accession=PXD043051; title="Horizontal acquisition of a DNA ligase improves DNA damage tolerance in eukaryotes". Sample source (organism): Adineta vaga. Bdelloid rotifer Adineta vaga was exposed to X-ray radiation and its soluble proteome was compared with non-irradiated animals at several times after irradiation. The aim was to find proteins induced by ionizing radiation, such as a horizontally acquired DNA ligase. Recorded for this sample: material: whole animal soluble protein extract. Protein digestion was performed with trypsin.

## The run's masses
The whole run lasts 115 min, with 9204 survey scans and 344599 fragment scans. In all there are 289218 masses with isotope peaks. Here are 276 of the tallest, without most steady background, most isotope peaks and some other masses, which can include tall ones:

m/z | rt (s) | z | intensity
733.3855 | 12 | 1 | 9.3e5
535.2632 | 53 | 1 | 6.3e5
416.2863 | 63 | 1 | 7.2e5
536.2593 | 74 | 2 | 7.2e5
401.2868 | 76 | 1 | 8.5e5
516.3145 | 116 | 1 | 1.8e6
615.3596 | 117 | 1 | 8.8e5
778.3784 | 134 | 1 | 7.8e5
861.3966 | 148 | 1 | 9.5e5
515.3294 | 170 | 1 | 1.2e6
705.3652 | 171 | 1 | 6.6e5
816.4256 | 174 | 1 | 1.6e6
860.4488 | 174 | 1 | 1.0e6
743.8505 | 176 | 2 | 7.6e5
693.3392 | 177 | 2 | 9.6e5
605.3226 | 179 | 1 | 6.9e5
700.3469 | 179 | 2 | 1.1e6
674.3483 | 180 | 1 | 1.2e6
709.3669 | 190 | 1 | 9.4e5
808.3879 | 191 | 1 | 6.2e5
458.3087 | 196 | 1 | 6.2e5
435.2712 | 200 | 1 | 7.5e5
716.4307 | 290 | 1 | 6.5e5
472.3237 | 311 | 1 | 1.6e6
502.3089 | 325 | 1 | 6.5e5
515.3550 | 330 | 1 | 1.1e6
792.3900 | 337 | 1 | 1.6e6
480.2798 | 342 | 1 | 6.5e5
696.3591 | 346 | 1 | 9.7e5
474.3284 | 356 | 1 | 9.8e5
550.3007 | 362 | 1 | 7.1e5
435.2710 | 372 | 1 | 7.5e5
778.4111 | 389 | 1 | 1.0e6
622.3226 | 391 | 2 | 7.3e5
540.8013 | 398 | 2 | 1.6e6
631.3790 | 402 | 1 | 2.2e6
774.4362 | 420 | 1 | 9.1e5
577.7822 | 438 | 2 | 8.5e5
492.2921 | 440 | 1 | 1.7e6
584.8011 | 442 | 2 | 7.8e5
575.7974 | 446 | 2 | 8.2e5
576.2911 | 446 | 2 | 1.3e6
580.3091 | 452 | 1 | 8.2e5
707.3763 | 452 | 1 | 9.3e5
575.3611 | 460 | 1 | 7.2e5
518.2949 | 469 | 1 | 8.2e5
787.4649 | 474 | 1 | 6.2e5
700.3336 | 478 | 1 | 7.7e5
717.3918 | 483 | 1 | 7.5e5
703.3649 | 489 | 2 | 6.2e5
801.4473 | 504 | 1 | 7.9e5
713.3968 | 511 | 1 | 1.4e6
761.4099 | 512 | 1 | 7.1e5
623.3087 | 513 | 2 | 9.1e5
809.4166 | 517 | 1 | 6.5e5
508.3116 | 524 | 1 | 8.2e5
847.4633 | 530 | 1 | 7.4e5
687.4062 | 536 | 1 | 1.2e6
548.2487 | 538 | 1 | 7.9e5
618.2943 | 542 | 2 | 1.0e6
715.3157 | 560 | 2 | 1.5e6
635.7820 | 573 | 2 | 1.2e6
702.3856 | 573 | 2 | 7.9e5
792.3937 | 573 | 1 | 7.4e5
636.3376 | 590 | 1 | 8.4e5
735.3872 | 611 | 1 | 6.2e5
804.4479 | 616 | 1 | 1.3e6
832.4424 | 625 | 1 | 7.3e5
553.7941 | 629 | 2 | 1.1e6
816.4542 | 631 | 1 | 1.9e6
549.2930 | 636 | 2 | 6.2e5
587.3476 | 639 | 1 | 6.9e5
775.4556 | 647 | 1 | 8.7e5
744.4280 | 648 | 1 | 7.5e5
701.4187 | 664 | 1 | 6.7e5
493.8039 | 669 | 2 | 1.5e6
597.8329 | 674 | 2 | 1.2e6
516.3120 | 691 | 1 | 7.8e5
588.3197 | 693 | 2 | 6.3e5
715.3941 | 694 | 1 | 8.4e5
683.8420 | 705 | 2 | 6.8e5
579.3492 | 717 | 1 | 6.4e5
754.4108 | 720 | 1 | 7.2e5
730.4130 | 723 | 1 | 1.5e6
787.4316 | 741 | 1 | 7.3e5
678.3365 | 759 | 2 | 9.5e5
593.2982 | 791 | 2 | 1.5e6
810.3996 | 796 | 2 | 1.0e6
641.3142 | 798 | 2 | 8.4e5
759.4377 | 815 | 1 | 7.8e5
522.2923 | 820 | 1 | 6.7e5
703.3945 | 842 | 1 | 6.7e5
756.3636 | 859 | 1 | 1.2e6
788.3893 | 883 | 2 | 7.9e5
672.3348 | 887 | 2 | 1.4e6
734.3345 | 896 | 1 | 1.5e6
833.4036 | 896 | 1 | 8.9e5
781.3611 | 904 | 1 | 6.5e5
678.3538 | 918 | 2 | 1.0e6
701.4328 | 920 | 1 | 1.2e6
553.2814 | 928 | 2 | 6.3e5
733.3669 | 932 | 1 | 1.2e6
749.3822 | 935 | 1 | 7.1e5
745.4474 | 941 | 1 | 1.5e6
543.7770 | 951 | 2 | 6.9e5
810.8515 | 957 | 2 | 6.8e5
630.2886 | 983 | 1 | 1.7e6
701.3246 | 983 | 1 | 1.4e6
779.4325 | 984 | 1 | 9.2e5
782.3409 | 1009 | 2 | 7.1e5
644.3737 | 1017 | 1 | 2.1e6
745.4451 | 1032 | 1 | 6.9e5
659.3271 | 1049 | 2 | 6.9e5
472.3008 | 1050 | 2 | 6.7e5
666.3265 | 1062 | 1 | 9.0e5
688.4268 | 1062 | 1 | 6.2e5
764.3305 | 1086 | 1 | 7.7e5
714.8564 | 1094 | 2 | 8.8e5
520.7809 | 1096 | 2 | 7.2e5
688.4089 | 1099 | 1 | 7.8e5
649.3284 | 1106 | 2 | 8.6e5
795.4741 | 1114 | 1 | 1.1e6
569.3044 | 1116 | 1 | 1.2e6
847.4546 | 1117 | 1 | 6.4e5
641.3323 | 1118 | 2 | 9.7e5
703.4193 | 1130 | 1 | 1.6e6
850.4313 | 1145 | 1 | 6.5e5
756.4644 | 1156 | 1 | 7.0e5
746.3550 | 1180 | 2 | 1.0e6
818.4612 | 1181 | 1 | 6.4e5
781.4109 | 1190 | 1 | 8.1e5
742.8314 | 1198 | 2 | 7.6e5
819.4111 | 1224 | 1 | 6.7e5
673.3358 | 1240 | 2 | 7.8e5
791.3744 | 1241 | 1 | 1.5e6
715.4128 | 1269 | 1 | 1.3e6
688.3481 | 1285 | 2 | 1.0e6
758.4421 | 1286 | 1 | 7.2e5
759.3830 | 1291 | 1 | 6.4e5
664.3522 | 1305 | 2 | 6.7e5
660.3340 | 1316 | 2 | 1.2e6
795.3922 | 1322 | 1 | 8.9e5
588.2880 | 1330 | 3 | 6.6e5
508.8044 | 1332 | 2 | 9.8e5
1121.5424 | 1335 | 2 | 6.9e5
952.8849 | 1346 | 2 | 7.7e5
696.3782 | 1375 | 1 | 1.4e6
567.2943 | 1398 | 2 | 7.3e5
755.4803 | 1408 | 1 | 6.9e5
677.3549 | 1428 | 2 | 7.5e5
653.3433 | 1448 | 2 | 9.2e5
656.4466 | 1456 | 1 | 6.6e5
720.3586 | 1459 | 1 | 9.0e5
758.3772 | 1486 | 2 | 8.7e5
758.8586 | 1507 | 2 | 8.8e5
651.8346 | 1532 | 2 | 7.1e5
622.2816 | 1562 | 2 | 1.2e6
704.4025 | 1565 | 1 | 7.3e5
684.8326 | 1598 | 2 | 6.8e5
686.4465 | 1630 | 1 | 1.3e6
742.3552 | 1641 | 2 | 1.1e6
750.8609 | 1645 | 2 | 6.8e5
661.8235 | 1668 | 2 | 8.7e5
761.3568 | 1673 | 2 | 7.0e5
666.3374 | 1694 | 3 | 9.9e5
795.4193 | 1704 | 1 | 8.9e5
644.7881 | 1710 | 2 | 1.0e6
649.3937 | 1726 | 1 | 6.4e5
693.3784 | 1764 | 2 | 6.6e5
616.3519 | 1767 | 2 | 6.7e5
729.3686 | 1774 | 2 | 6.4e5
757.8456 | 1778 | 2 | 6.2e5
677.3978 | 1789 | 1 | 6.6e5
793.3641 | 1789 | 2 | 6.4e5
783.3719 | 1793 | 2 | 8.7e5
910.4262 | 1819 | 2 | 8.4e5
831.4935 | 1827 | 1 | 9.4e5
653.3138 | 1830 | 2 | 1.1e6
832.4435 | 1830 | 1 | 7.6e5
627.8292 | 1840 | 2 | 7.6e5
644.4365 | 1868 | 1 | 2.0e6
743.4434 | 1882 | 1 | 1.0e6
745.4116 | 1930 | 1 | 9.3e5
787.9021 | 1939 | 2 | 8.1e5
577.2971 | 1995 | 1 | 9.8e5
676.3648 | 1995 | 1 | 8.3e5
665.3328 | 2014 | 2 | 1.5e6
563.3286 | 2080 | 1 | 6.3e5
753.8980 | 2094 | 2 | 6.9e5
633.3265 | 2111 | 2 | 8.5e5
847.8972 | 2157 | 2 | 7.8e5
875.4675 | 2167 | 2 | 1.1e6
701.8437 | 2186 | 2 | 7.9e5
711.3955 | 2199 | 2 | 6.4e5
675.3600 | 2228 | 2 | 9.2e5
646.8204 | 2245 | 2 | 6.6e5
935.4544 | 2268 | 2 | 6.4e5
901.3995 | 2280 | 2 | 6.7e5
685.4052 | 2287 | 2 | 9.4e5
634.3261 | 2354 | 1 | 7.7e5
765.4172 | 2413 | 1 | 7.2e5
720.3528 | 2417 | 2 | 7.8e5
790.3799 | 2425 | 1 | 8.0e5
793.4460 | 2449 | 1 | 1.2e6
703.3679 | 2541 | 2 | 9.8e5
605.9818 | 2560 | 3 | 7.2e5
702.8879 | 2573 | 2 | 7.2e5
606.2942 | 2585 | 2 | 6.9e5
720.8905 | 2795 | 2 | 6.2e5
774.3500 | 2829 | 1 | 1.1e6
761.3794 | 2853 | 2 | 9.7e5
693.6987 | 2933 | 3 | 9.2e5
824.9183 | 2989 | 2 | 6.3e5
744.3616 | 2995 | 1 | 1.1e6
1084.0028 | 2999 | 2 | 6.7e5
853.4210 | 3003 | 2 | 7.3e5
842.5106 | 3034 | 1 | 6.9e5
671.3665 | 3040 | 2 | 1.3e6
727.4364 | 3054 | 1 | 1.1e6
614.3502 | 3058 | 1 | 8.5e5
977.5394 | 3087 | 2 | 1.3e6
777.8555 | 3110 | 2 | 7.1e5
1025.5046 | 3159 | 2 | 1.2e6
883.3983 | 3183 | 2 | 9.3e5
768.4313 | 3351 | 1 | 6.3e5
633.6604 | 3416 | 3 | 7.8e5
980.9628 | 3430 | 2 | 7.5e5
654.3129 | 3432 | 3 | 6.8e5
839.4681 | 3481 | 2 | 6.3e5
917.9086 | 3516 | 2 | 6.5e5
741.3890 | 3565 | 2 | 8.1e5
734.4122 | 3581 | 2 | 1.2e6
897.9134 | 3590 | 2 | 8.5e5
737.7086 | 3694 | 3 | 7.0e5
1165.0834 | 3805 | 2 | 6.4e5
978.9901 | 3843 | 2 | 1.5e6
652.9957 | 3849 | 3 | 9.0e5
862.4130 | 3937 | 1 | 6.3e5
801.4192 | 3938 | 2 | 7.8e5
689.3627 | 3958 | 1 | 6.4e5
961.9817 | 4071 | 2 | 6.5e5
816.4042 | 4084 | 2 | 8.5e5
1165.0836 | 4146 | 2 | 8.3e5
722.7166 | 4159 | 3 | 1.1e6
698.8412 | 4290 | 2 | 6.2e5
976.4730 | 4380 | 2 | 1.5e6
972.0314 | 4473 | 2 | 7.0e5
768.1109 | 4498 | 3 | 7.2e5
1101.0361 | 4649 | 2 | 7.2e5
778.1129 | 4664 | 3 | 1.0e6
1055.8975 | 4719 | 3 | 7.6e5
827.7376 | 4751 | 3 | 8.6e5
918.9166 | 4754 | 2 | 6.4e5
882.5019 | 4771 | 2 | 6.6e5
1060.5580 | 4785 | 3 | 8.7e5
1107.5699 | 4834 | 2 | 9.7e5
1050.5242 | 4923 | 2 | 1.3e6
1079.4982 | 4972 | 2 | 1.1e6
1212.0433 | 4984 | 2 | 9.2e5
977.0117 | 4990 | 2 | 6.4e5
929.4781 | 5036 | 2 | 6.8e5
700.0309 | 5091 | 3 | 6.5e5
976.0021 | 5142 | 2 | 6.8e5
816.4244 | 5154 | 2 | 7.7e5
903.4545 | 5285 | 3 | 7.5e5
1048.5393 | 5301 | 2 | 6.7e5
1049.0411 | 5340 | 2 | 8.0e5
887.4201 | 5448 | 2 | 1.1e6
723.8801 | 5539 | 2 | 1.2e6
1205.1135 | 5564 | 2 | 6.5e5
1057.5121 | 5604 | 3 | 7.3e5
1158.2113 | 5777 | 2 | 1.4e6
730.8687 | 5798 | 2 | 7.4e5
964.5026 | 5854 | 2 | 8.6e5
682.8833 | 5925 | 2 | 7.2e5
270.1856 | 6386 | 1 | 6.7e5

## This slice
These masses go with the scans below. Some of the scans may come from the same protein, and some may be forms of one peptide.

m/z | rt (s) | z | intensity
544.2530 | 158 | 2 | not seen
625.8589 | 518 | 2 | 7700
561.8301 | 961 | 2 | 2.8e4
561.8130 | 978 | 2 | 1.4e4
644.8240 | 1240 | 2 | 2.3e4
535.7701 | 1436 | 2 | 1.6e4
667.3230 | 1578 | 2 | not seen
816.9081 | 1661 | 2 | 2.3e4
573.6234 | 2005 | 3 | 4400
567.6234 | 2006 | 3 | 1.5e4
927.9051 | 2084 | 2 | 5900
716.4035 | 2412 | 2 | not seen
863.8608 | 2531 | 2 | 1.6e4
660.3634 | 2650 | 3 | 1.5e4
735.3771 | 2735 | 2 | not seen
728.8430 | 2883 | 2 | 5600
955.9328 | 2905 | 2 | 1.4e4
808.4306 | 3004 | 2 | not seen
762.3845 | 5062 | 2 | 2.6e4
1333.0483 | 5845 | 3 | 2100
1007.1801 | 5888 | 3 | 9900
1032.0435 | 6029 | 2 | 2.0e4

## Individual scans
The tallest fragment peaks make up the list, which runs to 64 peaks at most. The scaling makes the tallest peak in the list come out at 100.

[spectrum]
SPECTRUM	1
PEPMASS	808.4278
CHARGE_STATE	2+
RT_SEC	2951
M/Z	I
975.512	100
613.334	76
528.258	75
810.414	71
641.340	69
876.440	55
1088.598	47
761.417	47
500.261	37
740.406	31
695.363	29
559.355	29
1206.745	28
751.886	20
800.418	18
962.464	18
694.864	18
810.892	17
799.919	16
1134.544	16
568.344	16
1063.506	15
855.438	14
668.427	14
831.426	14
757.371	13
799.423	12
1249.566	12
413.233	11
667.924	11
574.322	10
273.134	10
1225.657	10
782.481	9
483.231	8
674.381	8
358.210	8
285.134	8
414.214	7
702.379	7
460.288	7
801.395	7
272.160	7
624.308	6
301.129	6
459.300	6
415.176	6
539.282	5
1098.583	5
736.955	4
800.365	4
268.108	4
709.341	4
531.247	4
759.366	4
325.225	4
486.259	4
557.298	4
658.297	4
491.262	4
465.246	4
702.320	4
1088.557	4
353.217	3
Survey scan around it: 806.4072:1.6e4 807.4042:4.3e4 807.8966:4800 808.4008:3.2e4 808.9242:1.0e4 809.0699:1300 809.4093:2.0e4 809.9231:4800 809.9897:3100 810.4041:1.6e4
Best candidate: no confident match

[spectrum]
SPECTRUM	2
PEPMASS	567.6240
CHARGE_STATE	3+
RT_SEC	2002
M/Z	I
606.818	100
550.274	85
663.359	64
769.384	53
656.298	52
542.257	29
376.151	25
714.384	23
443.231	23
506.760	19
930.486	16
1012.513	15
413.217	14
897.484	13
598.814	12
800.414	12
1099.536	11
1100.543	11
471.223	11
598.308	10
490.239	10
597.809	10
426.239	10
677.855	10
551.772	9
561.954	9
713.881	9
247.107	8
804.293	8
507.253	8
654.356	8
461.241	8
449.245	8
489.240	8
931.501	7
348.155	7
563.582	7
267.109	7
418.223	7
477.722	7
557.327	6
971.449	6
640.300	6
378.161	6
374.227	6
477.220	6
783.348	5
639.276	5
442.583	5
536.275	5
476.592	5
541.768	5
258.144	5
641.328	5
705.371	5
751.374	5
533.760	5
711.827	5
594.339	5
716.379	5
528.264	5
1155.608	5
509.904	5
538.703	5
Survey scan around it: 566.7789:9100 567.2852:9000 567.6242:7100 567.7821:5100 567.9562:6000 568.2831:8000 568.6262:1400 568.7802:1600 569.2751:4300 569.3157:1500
Best candidate: E(-18.01)YTILSDKLNEHEK, 70% / EYT(-18.01)ILSDKLNEHEK, 15%
Too few site-determining ions to place the modification firmly.
From: a variant or close relative of Structural maintenance of chromosomes protein (EDS130_LOCUS5762, A0A813TVX0, Adineta ricciae)
Peak labels (first sequence):
y3: 413.217
y4: 542.257
y5: 656.298
y6: 769.384
y7: 897.484
y7^2: 449.245
y8: 1012.513
y8^2: 506.760
y9: 1099.536
y9^2: 550.274
y10^2: 606.818
y11^2: 663.359
y12^2: 713.881
b3: 376.151
b4: 489.240
y2-18: 258.144
y5-17: 639.276
y6-18: 751.374
y9-17^2: 541.768
y10-18^2: 597.809
y10-17^2: 598.308
y11-18^2: 654.356
y12-17^2: 705.371
b4-18: 471.223
a2: 247.107
a3: 348.155
a4: 461.241
p-17^3: 561.954
int. EH: 267.109
y10-17^2+i: 598.814
y9+i: 1100.543

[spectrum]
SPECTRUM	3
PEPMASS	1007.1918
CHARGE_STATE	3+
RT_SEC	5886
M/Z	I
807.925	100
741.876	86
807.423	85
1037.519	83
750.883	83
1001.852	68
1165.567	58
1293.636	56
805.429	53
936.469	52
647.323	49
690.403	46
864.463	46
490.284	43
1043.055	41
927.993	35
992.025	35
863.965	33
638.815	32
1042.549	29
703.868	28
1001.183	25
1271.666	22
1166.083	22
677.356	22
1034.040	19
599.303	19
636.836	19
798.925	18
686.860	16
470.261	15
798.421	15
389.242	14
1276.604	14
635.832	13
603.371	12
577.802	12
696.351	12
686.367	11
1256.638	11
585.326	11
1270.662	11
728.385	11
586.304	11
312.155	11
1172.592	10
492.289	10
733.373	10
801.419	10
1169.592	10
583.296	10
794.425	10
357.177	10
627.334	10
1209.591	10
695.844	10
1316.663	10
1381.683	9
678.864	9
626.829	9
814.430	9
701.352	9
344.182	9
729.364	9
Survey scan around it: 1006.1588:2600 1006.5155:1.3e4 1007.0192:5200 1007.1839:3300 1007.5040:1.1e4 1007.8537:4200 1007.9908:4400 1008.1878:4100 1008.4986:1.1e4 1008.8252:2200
Best candidate: VEQLESDRLTVTELIQQTMDSITELK, 99%
From: Structural maintenance of chromosomes protein (EDS130_LOCUS5762, A0A813TVX0, Adineta ricciae)
Peak labels:
y3: 389.242
y4: 490.284
y5: 603.371
y6: 690.403
y7: 805.429
y8: 936.469
y9: 1037.519
y10: 1165.567
y10^2: 583.296
y11: 1293.636
y11^2: 647.323
y12^2: 703.868
b3: 357.177
b4: 470.261
b5: 599.303
b10^2: 586.304
b11: 1270.662
b11^2: 635.832
b12^2: 686.367
b13^2: 750.883
b14^2: 807.423
b15^2: 863.965
b16^2: 927.993
b17^2: 992.025
b18^2: 1042.549
y11-17: 1276.604
y11-17^2: 638.815
b11-18^2: 626.829
b12-18^2: 677.356
b13-18^2: 741.876
b14-18^2: 798.421
b18-17^2: 1034.040
b22-18^2: 1256.638
p-18^3: 1001.183
int. TEL: 344.182
b11-18^2+i: 627.334
b14-18^2+i: 798.925
b14^2+i: 807.925
b15^2+i: 864.463
b18^2+i: 1043.055

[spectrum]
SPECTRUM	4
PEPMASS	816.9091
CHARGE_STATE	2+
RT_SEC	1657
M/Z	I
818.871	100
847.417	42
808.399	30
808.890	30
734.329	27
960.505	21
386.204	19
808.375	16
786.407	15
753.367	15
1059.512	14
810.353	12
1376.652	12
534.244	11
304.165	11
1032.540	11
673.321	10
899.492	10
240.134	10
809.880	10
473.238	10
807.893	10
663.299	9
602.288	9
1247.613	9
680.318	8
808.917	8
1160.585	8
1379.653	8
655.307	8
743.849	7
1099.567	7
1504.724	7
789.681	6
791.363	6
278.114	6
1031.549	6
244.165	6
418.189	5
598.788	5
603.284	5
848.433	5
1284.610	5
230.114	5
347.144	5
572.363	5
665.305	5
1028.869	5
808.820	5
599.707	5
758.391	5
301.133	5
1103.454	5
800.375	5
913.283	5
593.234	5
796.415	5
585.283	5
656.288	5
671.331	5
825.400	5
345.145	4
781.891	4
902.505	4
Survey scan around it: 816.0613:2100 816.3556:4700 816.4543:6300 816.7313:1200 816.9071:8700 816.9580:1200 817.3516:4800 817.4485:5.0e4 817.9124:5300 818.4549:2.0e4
Best candidate: KQESEAILAETEER, 99%
From: Structural maintenance of chromosomes protein (EDS130_LOCUS5762, A0A813TVX0, Adineta ricciae)
Peak labels:
y2: 304.165
y4: 534.244
y5: 663.299
y6: 734.329
y7: 847.417
y8: 960.505
y9: 1031.549
y10: 1160.585
y11: 1247.613
y12: 1376.652
y13: 1504.724
b3: 386.204
b4: 473.238
b5: 602.288
b6: 673.321
b7: 786.407
b8: 899.492
b10: 1099.567
y12-17^2: 680.318
y13-18^2: 743.849
b2-17: 240.134
b6-18: 655.307
b6-17: 656.288
p-18^2: 807.893
p-17^2: 808.399
int. QES: 345.145

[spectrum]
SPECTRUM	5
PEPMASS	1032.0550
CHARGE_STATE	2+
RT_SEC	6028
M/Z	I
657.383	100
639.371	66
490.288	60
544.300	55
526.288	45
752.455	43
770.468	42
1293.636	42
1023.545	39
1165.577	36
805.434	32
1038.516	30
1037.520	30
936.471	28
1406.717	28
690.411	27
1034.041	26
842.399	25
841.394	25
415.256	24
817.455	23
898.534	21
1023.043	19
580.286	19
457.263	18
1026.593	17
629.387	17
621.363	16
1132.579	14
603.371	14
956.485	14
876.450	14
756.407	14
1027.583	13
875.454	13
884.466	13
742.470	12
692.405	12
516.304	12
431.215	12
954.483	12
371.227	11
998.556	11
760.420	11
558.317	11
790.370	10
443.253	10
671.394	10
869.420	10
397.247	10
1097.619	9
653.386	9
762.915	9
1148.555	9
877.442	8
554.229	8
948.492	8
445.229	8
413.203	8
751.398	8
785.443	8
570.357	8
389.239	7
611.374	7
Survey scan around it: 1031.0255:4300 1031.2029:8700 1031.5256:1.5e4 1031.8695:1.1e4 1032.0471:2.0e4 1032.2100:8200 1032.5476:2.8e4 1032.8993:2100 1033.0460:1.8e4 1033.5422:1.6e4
Relative to scan 3, the neutral mass is about 956.46 Da lighter. Recurring here: scan 3's y4, y5, y6, y7, y8, y9, y10 and y11.
Best candidate: LTVTELIQQTMDSITELK, 99%
From: Structural maintenance of chromosomes protein (EDS130_LOCUS5762, A0A813TVX0, Adineta ricciae)
Peak labels:
y3: 389.239
y4: 490.288
y5: 603.371
y6: 690.411
y7: 805.434
y8: 936.471
y9: 1037.520
y10: 1165.577
y11: 1293.636
y12: 1406.717
y15^2: 875.454
b4: 415.256
b5: 544.300
b6: 657.383
b7: 770.468
b8: 898.534
b9: 1026.593
y3-18: 371.227
y10-17: 1148.555
y13-18^2: 751.398
b4-18: 397.247
b5-18: 526.288
b6-18: 639.371
b7-18: 752.455
a5: 516.304
a6: 629.387
a7: 742.470
p-18^2: 1023.043
p-17^2: 1023.545
int. TVTE: 431.215
int. VTEL: 443.253
y9+i: 1038.516
Probable co-eluting peptide: LAQIC(+57.02)GIQIVVQAEELEELINFYQNR (3+), giving y4 580.286, b7 756.407, y6 841.394, b8 884.466, y7 954.483

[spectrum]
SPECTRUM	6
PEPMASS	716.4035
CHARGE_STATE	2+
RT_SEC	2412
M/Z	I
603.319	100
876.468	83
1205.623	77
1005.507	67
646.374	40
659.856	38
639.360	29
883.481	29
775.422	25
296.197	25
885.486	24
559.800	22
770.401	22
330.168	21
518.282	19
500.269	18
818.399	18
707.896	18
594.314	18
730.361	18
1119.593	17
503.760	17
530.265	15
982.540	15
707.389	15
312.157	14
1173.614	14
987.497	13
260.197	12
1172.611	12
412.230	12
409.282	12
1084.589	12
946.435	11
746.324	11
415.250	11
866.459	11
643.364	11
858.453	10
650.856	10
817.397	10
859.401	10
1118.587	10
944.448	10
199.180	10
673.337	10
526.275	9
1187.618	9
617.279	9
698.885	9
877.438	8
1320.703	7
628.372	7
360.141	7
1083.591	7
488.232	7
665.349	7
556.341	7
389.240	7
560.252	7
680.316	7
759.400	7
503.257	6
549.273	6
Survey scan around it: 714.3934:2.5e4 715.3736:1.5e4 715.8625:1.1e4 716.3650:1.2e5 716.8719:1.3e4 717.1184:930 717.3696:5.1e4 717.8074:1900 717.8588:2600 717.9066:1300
Best candidate: LLSLETEKEELK, 99%
From: Structural maintenance of chromosomes protein (EDS130_LOCUS5762, A0A813TVX0, Adineta ricciae)
Peak labels:
y2: 260.197
y3: 389.240
y4: 518.282
y5: 646.374
y6: 775.422
y7: 876.468
y8: 1005.507
y8^2: 503.257
y9: 1118.587
y9^2: 559.800
y10: 1205.623
y10^2: 603.319
y11^2: 659.856
b5: 556.341
b10: 1172.611
y4-18: 500.269
y5-18: 628.372
y7-18: 858.453
y8-18: 987.497
y10-18: 1187.618
y10-18^2: 594.314
y11-18^2: 650.856
b3-18: 296.197
b4-18: 409.282
b6-18: 639.360
a2: 199.180
p-18^2: 707.389
p-17^2: 707.896
int. SLE-18: 312.157
int. SLE: 330.168
int. ETE: 360.141
int. ETEK: 488.232
b10+i: 1173.614

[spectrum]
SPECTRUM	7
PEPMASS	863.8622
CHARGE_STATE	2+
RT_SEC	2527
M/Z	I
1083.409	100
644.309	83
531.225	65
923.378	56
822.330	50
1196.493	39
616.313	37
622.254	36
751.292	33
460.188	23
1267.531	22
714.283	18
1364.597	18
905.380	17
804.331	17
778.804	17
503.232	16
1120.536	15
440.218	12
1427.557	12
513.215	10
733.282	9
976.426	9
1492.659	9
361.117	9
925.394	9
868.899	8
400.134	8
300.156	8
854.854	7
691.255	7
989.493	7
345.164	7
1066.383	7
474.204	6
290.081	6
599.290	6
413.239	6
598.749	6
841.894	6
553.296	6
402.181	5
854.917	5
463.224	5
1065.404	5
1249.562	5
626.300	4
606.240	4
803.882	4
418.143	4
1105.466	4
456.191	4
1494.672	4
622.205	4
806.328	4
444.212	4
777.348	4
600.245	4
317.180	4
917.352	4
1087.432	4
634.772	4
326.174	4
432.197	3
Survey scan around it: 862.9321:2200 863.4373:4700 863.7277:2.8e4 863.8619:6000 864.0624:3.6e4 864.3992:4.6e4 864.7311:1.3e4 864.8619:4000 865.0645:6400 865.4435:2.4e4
Best candidate: GLEC(+57.02)AIC(+57.02)TAEC(+57.02)EDAK, 99%
From: Structural maintenance of chromosomes protein (EDS130_LOCUS5762, A0A813TVX0, Adineta ricciae)
Peak labels:
y5: 622.254
y6: 751.292
y7: 822.330
y8: 923.378
y9: 1083.409
y10: 1196.493
y10^2: 598.749
y11: 1267.531
y12: 1427.557
y12^2: 714.283
y13^2: 778.804
b3: 300.156
b4: 460.188
b5: 531.225
b6: 644.309
b7: 804.331
b8: 905.380
b9: 976.426
b10: 1105.466
y4-18: 444.212
y6-18: 733.282
y9-18: 1065.404
y9-17: 1066.383
b5-18: 513.215
b6-18: 626.300
a5: 503.232
a6: 616.313
p-18^2: 854.854
int. EC(+57.02): 290.081
int. EC(+57.02)A: 361.117
int. LEC(+57.02)A: 474.204

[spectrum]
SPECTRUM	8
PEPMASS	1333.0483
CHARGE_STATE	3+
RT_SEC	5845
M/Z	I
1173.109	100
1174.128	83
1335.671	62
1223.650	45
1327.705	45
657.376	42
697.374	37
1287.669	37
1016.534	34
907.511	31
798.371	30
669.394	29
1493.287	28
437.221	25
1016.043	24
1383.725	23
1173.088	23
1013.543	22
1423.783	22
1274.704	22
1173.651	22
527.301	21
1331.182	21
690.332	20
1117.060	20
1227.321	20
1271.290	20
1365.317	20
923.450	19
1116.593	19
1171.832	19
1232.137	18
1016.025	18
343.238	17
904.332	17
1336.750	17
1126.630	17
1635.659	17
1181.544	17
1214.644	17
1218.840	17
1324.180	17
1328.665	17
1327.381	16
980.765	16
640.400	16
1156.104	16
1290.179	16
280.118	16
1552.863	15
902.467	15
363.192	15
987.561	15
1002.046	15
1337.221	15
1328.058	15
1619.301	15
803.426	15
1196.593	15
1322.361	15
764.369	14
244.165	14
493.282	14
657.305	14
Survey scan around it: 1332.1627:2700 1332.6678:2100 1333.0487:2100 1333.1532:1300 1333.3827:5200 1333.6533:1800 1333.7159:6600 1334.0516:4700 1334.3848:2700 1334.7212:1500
Best candidate: GEIHFLPLNVLEVQNNNVSNISGASPLIDQLQWLPK, 60%
From: a variant or close relative of Structural maintenance of chromosomes protein (EDS130_LOCUS5762, A0A813TVX0, Adineta ricciae), if the peptide is right
Peak labels:
y2: 244.165
b4: 437.221
b6: 697.374
b8: 907.511
b18^2: 1016.043
b20^2: 1116.593
b21^2: 1173.109
b25^2: 1324.180
p-17^3: 1327.381
p-17^3+i: 1327.705

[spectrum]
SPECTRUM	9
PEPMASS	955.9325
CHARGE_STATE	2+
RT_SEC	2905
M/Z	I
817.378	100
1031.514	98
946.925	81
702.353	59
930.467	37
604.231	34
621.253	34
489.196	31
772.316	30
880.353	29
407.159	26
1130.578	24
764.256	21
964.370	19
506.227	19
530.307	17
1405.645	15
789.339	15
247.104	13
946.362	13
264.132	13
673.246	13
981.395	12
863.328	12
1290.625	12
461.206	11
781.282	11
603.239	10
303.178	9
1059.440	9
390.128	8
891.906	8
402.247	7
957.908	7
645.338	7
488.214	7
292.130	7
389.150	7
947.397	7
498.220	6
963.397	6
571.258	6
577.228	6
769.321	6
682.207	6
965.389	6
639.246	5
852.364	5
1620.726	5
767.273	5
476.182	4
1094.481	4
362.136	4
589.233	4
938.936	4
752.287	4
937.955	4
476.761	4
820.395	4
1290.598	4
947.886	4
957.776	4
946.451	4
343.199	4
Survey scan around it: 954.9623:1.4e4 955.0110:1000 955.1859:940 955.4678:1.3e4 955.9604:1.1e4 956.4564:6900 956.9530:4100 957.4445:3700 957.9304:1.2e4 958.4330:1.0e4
Best candidate: QYDVDC(+57.02)VTLDGDQVQR, 99%
From: Structural maintenance of chromosomes protein (EDS130_LOCUS5762, A0A813TVX0, Adineta ricciae)
Peak labels:
y2: 303.178
y3: 402.247
y4: 530.307
y5: 645.338
y6: 702.353
y7: 817.378
y8: 930.467
y9: 1031.514
y10: 1130.578
y11: 1290.598
y12: 1405.645
y15^2: 891.906
b2: 292.130
b3: 407.159
b4: 506.227
b5: 621.253
b6: 781.282
b7: 880.353
b8: 981.395
b9: 1094.481
b3-18: 389.150
b3-17: 390.128
b4-18: 488.214
b4-17: 489.196
b5-18: 603.239
b5-17: 604.231
b6-17: 764.256
b7-17: 863.328
b8-18: 963.397
b8-17: 964.370
a2: 264.132
a7: 852.364
p-18^2: 946.925
int. DC(+57.02)VT: 476.182

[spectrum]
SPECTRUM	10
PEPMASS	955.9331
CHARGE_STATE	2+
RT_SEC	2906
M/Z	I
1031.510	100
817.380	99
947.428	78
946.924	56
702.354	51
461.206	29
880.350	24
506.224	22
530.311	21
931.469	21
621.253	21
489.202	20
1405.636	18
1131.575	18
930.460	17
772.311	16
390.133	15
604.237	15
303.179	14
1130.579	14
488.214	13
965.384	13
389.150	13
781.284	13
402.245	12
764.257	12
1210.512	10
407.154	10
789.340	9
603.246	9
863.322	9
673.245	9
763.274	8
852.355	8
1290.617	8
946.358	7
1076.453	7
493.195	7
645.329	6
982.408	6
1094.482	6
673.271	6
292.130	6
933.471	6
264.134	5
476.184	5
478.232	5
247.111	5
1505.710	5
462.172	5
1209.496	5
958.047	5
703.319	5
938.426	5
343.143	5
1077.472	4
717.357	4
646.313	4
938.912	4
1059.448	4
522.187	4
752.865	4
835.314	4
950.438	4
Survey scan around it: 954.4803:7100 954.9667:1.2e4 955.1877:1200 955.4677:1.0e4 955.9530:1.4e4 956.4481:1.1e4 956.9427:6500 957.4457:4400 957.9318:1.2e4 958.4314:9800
Same precursor as scan 9 and at about the same time. Shared peaks include that scan's y5, y6, y7, y8, y9, y10, y11 and y12.
Best candidate: QYDVDC(+57.02)VTLDGDQVQR, 99%
From: Structural maintenance of chromosomes protein (EDS130_LOCUS5762, A0A813TVX0, Adineta ricciae)
Peak labels:
y2: 303.179
y3: 402.245
y4: 530.311
y5: 645.329
y6: 702.354
y7: 817.380
y8: 930.460
y9: 1031.510
y10: 1130.579
y11: 1290.617
y12: 1405.636
y12^2: 703.319
y13^2: 752.865
b2: 292.130
b3: 407.154
b4: 506.224
b5: 621.253
b6: 781.284
b7: 880.350
b9: 1094.482
b10: 1209.496
b3-18: 389.150
b3-17: 390.133
b4-18: 488.214
b4-17: 489.202
b5-18: 603.246
b6-18: 763.274
b6-17: 764.257
b7-17: 863.322
b9-17: 1077.472
a2: 264.134
a4: 478.232
a7: 852.355
p-18^2: 946.924
p-17^2: 947.428
int. DC(+57.02)VT: 476.184
int. YDVD: 493.195
y10+i: 1131.575

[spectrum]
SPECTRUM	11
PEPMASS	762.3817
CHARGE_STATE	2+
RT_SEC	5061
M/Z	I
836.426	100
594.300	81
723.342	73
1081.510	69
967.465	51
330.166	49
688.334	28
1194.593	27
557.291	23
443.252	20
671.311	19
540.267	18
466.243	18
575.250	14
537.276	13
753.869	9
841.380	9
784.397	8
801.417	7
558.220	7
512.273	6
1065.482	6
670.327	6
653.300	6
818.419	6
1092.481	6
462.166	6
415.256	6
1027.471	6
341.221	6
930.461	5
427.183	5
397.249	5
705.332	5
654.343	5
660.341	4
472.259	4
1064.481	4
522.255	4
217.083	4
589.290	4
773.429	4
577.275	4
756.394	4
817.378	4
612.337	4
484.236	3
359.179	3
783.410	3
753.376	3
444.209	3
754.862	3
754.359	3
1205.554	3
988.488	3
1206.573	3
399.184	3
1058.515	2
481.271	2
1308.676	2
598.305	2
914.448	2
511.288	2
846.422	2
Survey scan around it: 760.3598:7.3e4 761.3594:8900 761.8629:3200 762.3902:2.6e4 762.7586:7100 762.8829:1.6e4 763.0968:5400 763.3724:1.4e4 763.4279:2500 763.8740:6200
Best candidate: TDIINMLEGAGFSR, 99%
From: Structural maintenance of chromosomes protein (EDS130_LOCUS5762, A0A813TVX0, Adineta ricciae)
Peak labels:
y4: 466.243
y5: 537.276
y6: 594.300
y7: 723.342
y8: 836.426
y9: 967.465
y9^2: 484.236
y10: 1081.510
y11: 1194.593
y12^2: 654.343
b2: 217.083
b3: 330.166
b4: 443.252
b5: 557.291
b6: 688.334
b7: 801.417
b8: 930.461
b10: 1058.515
y6-17: 577.275
y7-18: 705.332
y8-18: 818.419
y10-17: 1064.481
y11-17^2: 589.290
b5-17: 540.267
b6-18: 670.327
b6-17: 671.311
b7-18: 783.410
b7-17: 784.397
a4: 415.256
a6: 660.341
p-18^2: 753.376
p-17^2: 753.869
int. IIN: 341.221
int. IINM: 472.259

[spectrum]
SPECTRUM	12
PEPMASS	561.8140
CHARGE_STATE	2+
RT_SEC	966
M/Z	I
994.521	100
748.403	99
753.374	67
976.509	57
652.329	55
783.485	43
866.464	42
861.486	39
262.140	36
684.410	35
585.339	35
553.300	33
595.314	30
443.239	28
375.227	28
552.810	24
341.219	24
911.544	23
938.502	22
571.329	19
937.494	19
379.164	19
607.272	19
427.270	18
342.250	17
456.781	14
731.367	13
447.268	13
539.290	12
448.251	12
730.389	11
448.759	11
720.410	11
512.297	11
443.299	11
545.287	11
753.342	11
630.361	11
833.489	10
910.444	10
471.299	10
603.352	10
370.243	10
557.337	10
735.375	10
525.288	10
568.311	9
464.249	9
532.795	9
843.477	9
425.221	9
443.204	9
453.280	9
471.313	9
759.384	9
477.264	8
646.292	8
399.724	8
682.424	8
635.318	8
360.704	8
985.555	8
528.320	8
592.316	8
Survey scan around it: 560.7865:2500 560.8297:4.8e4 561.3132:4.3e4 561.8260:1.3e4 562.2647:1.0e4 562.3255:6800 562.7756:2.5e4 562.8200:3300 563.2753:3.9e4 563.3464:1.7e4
Best candidate: KGALTGGYIDK, 99%
From: Structural maintenance of chromosomes protein (EDS130_LOCUS5762, A0A813TVX0, Adineta ricciae)
Peak labels:
y2: 262.140
y3: 375.227
y5: 595.314
y6: 652.329
y7: 753.374
y8: 866.464
y9: 937.494
y10: 994.521
b4: 370.243
b5: 471.299
b6: 528.320
b7: 585.339
b8: 748.403
b9: 861.486
b10: 976.509
y7-18: 735.375
y8-17^2: 425.221
b5-18: 453.280
b7-17: 568.311
b8-18: 730.389
b8-17: 731.367
b9-18: 843.477
a4: 342.250
a5: 443.299
a8: 720.410
a9: 833.489
p-18^2: 552.810
p-17^2: 553.300
int. TGGY: 379.164
y9+i: 938.502

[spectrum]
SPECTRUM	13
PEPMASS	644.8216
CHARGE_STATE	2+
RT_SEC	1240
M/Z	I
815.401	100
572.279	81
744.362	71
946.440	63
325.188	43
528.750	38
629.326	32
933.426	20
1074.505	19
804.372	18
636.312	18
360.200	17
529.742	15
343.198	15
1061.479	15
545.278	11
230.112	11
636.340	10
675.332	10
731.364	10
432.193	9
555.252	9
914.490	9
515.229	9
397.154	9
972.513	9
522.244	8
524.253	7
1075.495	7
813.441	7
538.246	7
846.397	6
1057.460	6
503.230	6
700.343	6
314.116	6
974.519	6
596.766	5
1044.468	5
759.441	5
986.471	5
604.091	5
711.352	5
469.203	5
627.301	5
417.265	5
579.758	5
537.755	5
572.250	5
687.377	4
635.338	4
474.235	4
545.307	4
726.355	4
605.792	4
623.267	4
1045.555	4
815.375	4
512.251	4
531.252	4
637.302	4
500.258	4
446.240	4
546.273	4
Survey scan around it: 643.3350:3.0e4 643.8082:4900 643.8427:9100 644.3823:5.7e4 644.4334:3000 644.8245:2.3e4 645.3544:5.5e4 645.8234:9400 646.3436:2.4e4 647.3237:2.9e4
Best candidate: ITQMATAPDANR, 99%
From: Structural maintenance of chromosomes protein (EDS130_LOCUS5762, A0A813TVX0, Adineta ricciae)
Peak labels:
y3: 360.200
y5: 572.279
y7: 744.362
y8: 815.401
y9: 946.440
y10: 1074.505
y10^2: 537.755
b3: 343.198
b4: 474.235
b5: 545.278
y5-17: 555.252
y7-18: 726.355
y10-17: 1057.460
y10-18^2: 528.750
y11-17^2: 579.758
b3-18: 325.188
b7-17: 700.343
a4: 446.240
p-17^2: 636.312
int. TQ: 230.112
int. TQMA: 432.193

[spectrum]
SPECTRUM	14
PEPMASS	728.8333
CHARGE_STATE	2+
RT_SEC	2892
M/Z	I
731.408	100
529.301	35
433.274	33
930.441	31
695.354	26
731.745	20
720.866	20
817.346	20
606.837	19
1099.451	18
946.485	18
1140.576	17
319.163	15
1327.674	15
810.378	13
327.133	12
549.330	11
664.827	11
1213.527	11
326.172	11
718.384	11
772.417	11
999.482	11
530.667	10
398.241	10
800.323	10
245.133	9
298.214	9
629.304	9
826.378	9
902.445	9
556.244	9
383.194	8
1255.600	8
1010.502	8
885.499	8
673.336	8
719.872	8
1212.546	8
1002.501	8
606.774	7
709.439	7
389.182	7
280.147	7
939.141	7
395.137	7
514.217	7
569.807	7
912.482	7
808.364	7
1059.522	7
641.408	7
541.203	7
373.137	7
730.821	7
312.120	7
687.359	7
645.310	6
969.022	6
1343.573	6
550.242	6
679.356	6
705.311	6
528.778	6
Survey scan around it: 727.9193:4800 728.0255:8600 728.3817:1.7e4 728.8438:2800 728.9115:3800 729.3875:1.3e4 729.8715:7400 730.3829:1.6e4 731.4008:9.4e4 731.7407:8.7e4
Best candidate: IMLC(+57.02)EDFNSATR, 90%
From: a variant or close relative of Structural maintenance of chromosomes protein (EDS130_LOCUS5762, A0A813TVX0, Adineta ricciae)
Peak labels:
y6: 695.354
y7: 810.378
y9: 1099.451
y10: 1212.546
y10^2: 606.774
y11: 1343.573
b2: 245.133

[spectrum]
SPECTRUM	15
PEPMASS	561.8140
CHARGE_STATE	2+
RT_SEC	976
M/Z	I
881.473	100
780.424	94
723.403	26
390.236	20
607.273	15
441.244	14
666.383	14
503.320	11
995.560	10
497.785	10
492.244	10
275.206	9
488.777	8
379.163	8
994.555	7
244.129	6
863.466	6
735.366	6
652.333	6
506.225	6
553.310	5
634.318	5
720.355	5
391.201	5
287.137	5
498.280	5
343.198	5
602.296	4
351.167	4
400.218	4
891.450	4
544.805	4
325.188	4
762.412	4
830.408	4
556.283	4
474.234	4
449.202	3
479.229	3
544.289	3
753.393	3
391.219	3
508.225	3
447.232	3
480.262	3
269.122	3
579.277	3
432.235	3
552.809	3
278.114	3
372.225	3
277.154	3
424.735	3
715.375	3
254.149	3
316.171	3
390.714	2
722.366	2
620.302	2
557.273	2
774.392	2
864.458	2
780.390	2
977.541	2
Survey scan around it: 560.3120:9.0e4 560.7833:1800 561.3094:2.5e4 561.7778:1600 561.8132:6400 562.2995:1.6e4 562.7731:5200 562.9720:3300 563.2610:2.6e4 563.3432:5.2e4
Best candidate: GALTGGYIDKK, 99%
From: Structural maintenance of chromosomes protein (EDS130_LOCUS5762, A0A813TVX0, Adineta ricciae)
Peak labels:
y2: 275.206
y3: 390.236
y4: 503.320
y5: 666.383
y6: 723.403
y7: 780.424
y7^2: 390.714
y8: 881.473
y8^2: 441.244
y9: 994.555
y9^2: 497.785
b4: 343.198
b5: 400.218
b7: 620.302
y3-18: 372.225
y7-18: 762.412
y8-18: 863.466
y8-17: 864.458
y8-18^2: 432.235
y9-17: 977.541
y9-18^2: 488.777
b4-18: 325.188
b7-18: 602.296
b8-18: 715.375
b9-18: 830.408
p-18^2: 552.809
int. DK: 244.129
int. YI: 277.154
int. GGY: 278.114
int. TGGY: 379.163
int. GYID: 449.202

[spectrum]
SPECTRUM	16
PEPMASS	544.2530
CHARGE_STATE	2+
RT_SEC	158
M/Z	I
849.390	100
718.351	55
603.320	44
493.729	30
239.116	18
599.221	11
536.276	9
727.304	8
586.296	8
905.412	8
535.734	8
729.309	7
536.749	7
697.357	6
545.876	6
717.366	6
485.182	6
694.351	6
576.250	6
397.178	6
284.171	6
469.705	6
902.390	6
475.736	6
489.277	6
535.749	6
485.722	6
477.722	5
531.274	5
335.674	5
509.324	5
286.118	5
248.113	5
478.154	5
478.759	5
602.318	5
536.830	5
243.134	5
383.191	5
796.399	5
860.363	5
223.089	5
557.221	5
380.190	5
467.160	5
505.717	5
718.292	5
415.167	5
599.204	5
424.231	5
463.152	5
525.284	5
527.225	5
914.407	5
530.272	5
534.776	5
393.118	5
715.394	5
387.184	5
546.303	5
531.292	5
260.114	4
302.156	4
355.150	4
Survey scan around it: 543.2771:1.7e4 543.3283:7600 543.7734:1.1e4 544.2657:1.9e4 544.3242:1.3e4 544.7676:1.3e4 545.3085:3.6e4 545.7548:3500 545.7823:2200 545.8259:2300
Best candidate: THMDNVNTR, 99%
From: a variant or close relative of Structural maintenance of chromosomes protein (EDS130_LOCUS5762, A0A813TVX0, Adineta ricciae)
Peak labels:
y4: 489.277
y5: 603.320
y6: 718.351
y7: 849.390
y8^2: 493.729
b2: 239.116
b4: 485.182
b5: 599.221
y5-17: 586.296
p-17^2: 535.734

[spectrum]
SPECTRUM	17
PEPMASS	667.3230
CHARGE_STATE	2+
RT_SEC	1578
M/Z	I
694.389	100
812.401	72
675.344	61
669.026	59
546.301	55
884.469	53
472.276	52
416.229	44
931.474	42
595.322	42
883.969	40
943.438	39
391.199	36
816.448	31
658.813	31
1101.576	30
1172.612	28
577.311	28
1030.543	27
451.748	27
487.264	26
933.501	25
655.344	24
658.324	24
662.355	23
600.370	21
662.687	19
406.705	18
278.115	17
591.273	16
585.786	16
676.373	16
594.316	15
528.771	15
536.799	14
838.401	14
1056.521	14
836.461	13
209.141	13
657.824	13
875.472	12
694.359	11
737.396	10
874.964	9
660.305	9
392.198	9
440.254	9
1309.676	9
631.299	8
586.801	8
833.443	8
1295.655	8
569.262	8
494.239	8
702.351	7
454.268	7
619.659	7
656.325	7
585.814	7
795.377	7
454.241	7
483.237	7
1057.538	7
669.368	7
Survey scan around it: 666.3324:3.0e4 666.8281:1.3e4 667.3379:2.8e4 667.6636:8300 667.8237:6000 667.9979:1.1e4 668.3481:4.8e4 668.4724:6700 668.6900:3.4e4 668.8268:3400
Best candidate: YNLMHEGINSR, 99%
From: Structural maintenance of chromosomes protein (EDS130_LOCUS5762, A0A813TVX0, Adineta ricciae)
Peak labels:
y5: 546.301
y6: 675.344
y7: 812.401
y7^2: 406.705
y8: 943.438
y9: 1056.521
y9^2: 528.771
y10^2: 585.786
b2: 278.115
b3: 391.199
y7-17: 795.377
p-18^2: 658.324
p-17^2: 658.813

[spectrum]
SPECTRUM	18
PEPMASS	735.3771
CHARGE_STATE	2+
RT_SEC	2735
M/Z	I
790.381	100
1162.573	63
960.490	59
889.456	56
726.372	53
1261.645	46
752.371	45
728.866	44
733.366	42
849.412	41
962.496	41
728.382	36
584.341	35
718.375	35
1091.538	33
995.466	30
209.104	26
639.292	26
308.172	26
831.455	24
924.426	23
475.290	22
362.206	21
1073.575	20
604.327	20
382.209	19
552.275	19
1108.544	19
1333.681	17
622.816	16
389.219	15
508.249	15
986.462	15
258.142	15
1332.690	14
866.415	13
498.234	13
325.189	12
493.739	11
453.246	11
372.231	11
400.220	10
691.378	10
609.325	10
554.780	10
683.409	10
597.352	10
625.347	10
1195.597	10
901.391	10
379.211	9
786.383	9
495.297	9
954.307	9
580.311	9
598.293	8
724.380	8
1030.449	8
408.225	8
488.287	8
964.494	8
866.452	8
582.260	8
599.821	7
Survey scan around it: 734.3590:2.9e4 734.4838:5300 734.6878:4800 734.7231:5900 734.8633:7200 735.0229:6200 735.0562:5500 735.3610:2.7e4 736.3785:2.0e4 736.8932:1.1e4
Best candidate: unidentified

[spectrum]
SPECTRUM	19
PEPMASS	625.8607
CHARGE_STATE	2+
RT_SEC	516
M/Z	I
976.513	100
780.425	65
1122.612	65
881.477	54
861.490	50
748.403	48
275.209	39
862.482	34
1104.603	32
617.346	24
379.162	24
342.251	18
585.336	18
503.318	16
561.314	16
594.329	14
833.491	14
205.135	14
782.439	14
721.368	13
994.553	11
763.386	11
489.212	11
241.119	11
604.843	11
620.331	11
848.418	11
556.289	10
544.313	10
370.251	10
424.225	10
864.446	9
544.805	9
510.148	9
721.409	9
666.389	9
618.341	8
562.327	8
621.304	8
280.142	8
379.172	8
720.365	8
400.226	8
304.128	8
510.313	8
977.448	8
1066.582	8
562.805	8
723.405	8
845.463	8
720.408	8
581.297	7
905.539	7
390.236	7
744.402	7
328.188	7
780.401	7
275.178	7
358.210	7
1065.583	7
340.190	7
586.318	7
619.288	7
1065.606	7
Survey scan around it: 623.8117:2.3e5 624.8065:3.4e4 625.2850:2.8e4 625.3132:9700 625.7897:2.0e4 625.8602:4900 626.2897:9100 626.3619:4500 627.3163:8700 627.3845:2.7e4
Relative to scan 12, the neutral mass is about 128.09 Da heavier. Recurring here: scan 12's b4, b7, b8, b9 and b10. Moved by the same mass: scan 12's y2 to 390.236 (y3 here), y3 to 503.318 (y4 here), y5 to 723.405 (y6 here), y6 to 780.425 (y7 here), y7 to 881.477 (y8 here).
Best candidate: KGALTGGYIDKK, 99%
From: Structural maintenance of chromosomes protein (EDS130_LOCUS5762, A0A813TVX0, Adineta ricciae)
Peak labels:
y2: 275.209
y3: 390.236
y4: 503.318
y5: 666.389
y6: 723.405
y7: 780.425
y8: 881.477
y9: 994.553
y10: 1065.583
y11: 1122.612
b4: 370.251
b7: 585.336
b8: 748.403
b9: 861.490
b10: 976.513
b11: 1104.603
y7-17: 763.386
y8-17: 864.446
b6-18: 510.313
a4: 342.251
a8: 720.408
a9: 833.491
p-17^2: 617.346
int. TGGY: 379.162
y10+i: 1066.582

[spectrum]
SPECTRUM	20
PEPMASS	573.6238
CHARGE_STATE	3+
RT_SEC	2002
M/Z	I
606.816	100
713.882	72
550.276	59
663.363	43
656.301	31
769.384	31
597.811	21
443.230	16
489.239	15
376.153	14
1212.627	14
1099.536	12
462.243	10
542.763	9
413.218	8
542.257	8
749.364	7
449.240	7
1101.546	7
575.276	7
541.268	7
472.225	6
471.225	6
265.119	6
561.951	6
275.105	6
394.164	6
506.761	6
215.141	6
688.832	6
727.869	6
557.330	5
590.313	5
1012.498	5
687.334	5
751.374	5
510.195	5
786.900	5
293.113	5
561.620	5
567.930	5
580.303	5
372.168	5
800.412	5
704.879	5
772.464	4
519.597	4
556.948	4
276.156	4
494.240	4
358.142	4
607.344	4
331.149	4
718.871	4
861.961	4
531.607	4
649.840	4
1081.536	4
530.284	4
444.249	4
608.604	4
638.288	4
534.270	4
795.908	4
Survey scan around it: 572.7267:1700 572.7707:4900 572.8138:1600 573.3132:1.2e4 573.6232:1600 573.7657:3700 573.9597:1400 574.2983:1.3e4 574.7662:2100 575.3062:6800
Best candidate: EYTILSDKLNEHEK, 99%
From: a variant or close relative of Structural maintenance of chromosomes protein (EDS130_LOCUS5762, A0A813TVX0, Adineta ricciae)
Peak labels:
y2: 276.156
y3: 413.218
y4: 542.257
y5: 656.301
y6: 769.384
y7^2: 449.240
y8: 1012.498
y8^2: 506.761
y9: 1099.536
y9^2: 550.276
y10: 1212.627
y10^2: 606.816
y11^2: 663.363
y12^2: 713.882
b2: 293.113
b3: 394.164
y5-18: 638.288
y6-18: 751.374
y9-18: 1081.536
y9-18^2: 541.268
y10-18^2: 597.811
y12-18^2: 704.879
y13-17^2: 786.900
b2-18: 275.105
b3-18: 376.153
b4-18: 489.239
b10-18^2: 580.303
a2: 265.119
int. TI: 215.141
int. LSDK: 444.249
int. LNEH: 494.240
int. NEHE: 510.195

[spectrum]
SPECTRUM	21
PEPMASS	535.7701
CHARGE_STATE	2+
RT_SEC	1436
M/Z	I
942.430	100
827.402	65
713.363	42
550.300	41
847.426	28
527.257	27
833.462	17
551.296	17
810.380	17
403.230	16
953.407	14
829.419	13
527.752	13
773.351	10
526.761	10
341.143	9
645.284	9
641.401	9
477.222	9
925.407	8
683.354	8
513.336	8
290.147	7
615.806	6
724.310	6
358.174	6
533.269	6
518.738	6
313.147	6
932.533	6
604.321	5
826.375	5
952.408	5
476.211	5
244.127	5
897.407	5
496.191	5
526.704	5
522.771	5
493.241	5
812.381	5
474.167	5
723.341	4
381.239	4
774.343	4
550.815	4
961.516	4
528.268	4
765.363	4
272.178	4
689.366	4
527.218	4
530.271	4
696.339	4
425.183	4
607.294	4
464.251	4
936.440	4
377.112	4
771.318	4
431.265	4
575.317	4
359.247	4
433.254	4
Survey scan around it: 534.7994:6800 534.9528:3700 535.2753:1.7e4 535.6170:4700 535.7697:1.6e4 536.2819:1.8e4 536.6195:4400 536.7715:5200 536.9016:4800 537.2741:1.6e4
Best candidate: KDNYFIDR, 50% / KDNYFLDR, 50%
The sequence fits with Ile and with Leu.
From: Structural maintenance of chromosomes protein (EDS130_LOCUS5762, A0A813TVX0, Adineta ricciae)
Peak labels (first sequence):
y2: 290.147
y3: 403.230
y4: 550.300
y5: 713.363
y6: 827.402
y7: 942.430
b2: 244.127
b3: 358.174
y4-17: 533.269
y5-17: 696.339
y6-17: 810.380
y7-17: 925.407
b3-17: 341.143
p-18^2: 526.761
p-17^2: 527.257
int. NYF: 425.183

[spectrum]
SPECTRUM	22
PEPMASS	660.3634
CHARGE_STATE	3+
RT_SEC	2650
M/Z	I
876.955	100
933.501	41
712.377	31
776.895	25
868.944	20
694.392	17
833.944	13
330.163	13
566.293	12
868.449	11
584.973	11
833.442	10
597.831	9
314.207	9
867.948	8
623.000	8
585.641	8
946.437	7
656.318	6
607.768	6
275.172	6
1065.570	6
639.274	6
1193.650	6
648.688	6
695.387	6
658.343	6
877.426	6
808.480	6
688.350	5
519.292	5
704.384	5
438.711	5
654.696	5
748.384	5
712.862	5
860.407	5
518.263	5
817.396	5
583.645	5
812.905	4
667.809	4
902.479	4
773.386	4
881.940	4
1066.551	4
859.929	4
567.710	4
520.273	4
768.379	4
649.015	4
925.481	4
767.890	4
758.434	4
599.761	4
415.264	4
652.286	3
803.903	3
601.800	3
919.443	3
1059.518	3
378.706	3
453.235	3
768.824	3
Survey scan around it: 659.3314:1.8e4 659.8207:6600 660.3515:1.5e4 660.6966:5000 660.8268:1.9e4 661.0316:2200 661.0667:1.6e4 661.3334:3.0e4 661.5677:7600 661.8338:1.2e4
Relative to scan 6, the neutral mass is about 547.28 Da heavier. Moved by the same mass, divided by the ion's charge: scan 6's y4 to 1065.570 (y8 here), y5 to 1193.650 (y9 here), y8^2 to 776.895 (y12^2 here), y9^2 to 833.442 (y13^2 here), y10^2 to 876.955 (y14^2 here).
Best candidate: LLSLETEKEELKQYQK, 99%
From: Structural maintenance of chromosomes protein (EDS130_LOCUS5762, A0A813TVX0, Adineta ricciae)
Peak labels:
y2: 275.172
y4: 566.293
y5: 694.392
y8: 1065.570
y9: 1193.650
y11^2: 712.377
y12^2: 776.895
y13^2: 833.442
y14^2: 876.955
y14^3: 584.973
y15^2: 933.501
b3: 314.207
y12-18^2: 767.890
y12-17^2: 768.379
y14-18^2: 867.948
y14-17^2: 868.449
p-17^3: 654.696
y13^2+i: 833.944
y14-17^2+i: 868.944

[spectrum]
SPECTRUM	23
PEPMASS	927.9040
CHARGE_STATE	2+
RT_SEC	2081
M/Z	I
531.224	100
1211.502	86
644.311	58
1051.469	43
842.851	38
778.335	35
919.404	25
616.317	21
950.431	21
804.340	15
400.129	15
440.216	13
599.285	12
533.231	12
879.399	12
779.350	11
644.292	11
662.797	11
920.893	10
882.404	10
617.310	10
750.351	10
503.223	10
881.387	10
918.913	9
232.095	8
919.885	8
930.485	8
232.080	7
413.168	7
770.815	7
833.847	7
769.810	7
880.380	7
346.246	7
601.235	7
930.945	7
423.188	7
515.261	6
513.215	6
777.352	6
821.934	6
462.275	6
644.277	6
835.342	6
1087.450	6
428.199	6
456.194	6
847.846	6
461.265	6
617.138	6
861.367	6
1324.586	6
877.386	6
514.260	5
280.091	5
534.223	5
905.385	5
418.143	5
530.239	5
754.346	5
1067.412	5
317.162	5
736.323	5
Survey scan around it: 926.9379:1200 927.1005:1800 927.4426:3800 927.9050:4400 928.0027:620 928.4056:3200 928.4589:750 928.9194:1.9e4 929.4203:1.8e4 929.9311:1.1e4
Compared with scan 7, this peptide measures about 128.08 Da heavier. Recurring here: scan 7's b5, b6, b7 and b8. Moved by the same mass: that scan's y5 to 750.351 (y6 here), y7 to 950.431 (y8 here), y8 to 1051.469 (y9 here), y9 to 1211.502 (y10 here), y10 to 1324.586 (y11 here).
Best candidate: GLEC(+57.02)AIC(+57.02)TAEC(+57.02)EDAKK, 99%
From: Structural maintenance of chromosomes protein (EDS130_LOCUS5762, A0A813TVX0, Adineta ricciae)
Peak labels:
y3: 346.246
y4: 461.265
y6: 750.351
y7: 879.399
y8: 950.431
y9: 1051.469
y10: 1211.502
y11: 1324.586
y11^2: 662.797
y13^2: 778.335
y14^2: 842.851
b5: 531.224
b6: 644.311
b7: 804.340
b8: 905.385
y7-18: 861.367
y13-17^2: 769.810
y14-18^2: 833.847
b5-18: 513.215
b10-18: 1087.450
a6: 616.317
p-18^2: 918.913
p-17^2: 919.404

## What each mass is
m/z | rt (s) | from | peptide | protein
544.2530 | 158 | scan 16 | THMDNVNTR | a variant or close relative of Structural maintenance of chromosomes protein (A0A813TVX0)
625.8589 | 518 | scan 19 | KGALTGGYIDKK | Structural maintenance of chromosomes protein (A0A813TVX0)
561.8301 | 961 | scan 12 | KGALTGGYIDK | Structural maintenance of chromosomes protein (A0A813TVX0)
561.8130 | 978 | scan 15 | GALTGGYIDKK | Structural maintenance of chromosomes protein (A0A813TVX0)
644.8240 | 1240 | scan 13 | ITQMATAPDANR | Structural maintenance of chromosomes protein (A0A813TVX0)
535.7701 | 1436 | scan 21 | KDNYFIDR (I or L uncertain) | Structural maintenance of chromosomes protein (A0A813TVX0)
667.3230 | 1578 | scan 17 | YNLMHEGINSR | Structural maintenance of chromosomes protein (A0A813TVX0)
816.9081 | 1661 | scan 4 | KQESEAILAETEER | Structural maintenance of chromosomes protein (A0A813TVX0)
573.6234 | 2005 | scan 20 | EYTILSDKLNEHEK | a variant or close relative of Structural maintenance of chromosomes protein (A0A813TVX0)
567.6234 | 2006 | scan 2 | E(-18.01)YTILSDKLNEHEK (site uncertain) | a variant or close relative of Structural maintenance of chromosomes protein (A0A813TVX0)
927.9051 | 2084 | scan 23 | GLEC(+57.02)AIC(+57.02)TAEC(+57.02)EDAKK | Structural maintenance of chromosomes protein (A0A813TVX0)
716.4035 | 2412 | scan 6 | LLSLETEKEELK | Structural maintenance of chromosomes protein (A0A813TVX0)
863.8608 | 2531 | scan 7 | GLEC(+57.02)AIC(+57.02)TAEC(+57.02)EDAK | Structural maintenance of chromosomes protein (A0A813TVX0)
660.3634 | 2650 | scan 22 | LLSLETEKEELKQYQK | Structural maintenance of chromosomes protein (A0A813TVX0)
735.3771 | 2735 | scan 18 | no label | -
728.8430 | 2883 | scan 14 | IMLC(+57.02)EDFNSATR | a variant or close relative of Structural maintenance of chromosomes protein (A0A813TVX0)
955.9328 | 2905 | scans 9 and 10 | QYDVDC(+57.02)VTLDGDQVQR | Structural maintenance of chromosomes protein (A0A813TVX0)
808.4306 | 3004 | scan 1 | no label | -
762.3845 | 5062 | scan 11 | TDIINMLEGAGFSR | Structural maintenance of chromosomes protein (A0A813TVX0)
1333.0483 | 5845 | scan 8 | GEIHFLPLNVLEVQNNNVSNISGASPLIDQLQWLPK (uncertain) | a variant or close relative of Structural maintenance of chromosomes protein (A0A813TVX0), if the peptide is right
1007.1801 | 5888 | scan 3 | VEQLESDRLTVTELIQQTMDSITELK | Structural maintenance of chromosomes protein (A0A813TVX0)
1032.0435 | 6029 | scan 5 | LTVTELIQQTMDSITELK | Structural maintenance of chromosomes protein (A0A813TVX0)

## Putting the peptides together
- Scans 2, 3, 4, 5, 6, 7, 9, 10, 11, 12, 13, 14, 15, 16, 17, 19, 20, 21, 22 and 23: 18 peptides of Structural maintenance of chromosomes protein (EDS130_LOCUS5762, A0A813TVX0, Adineta ricciae) or of its close relatives. Scan 8 may belong here too.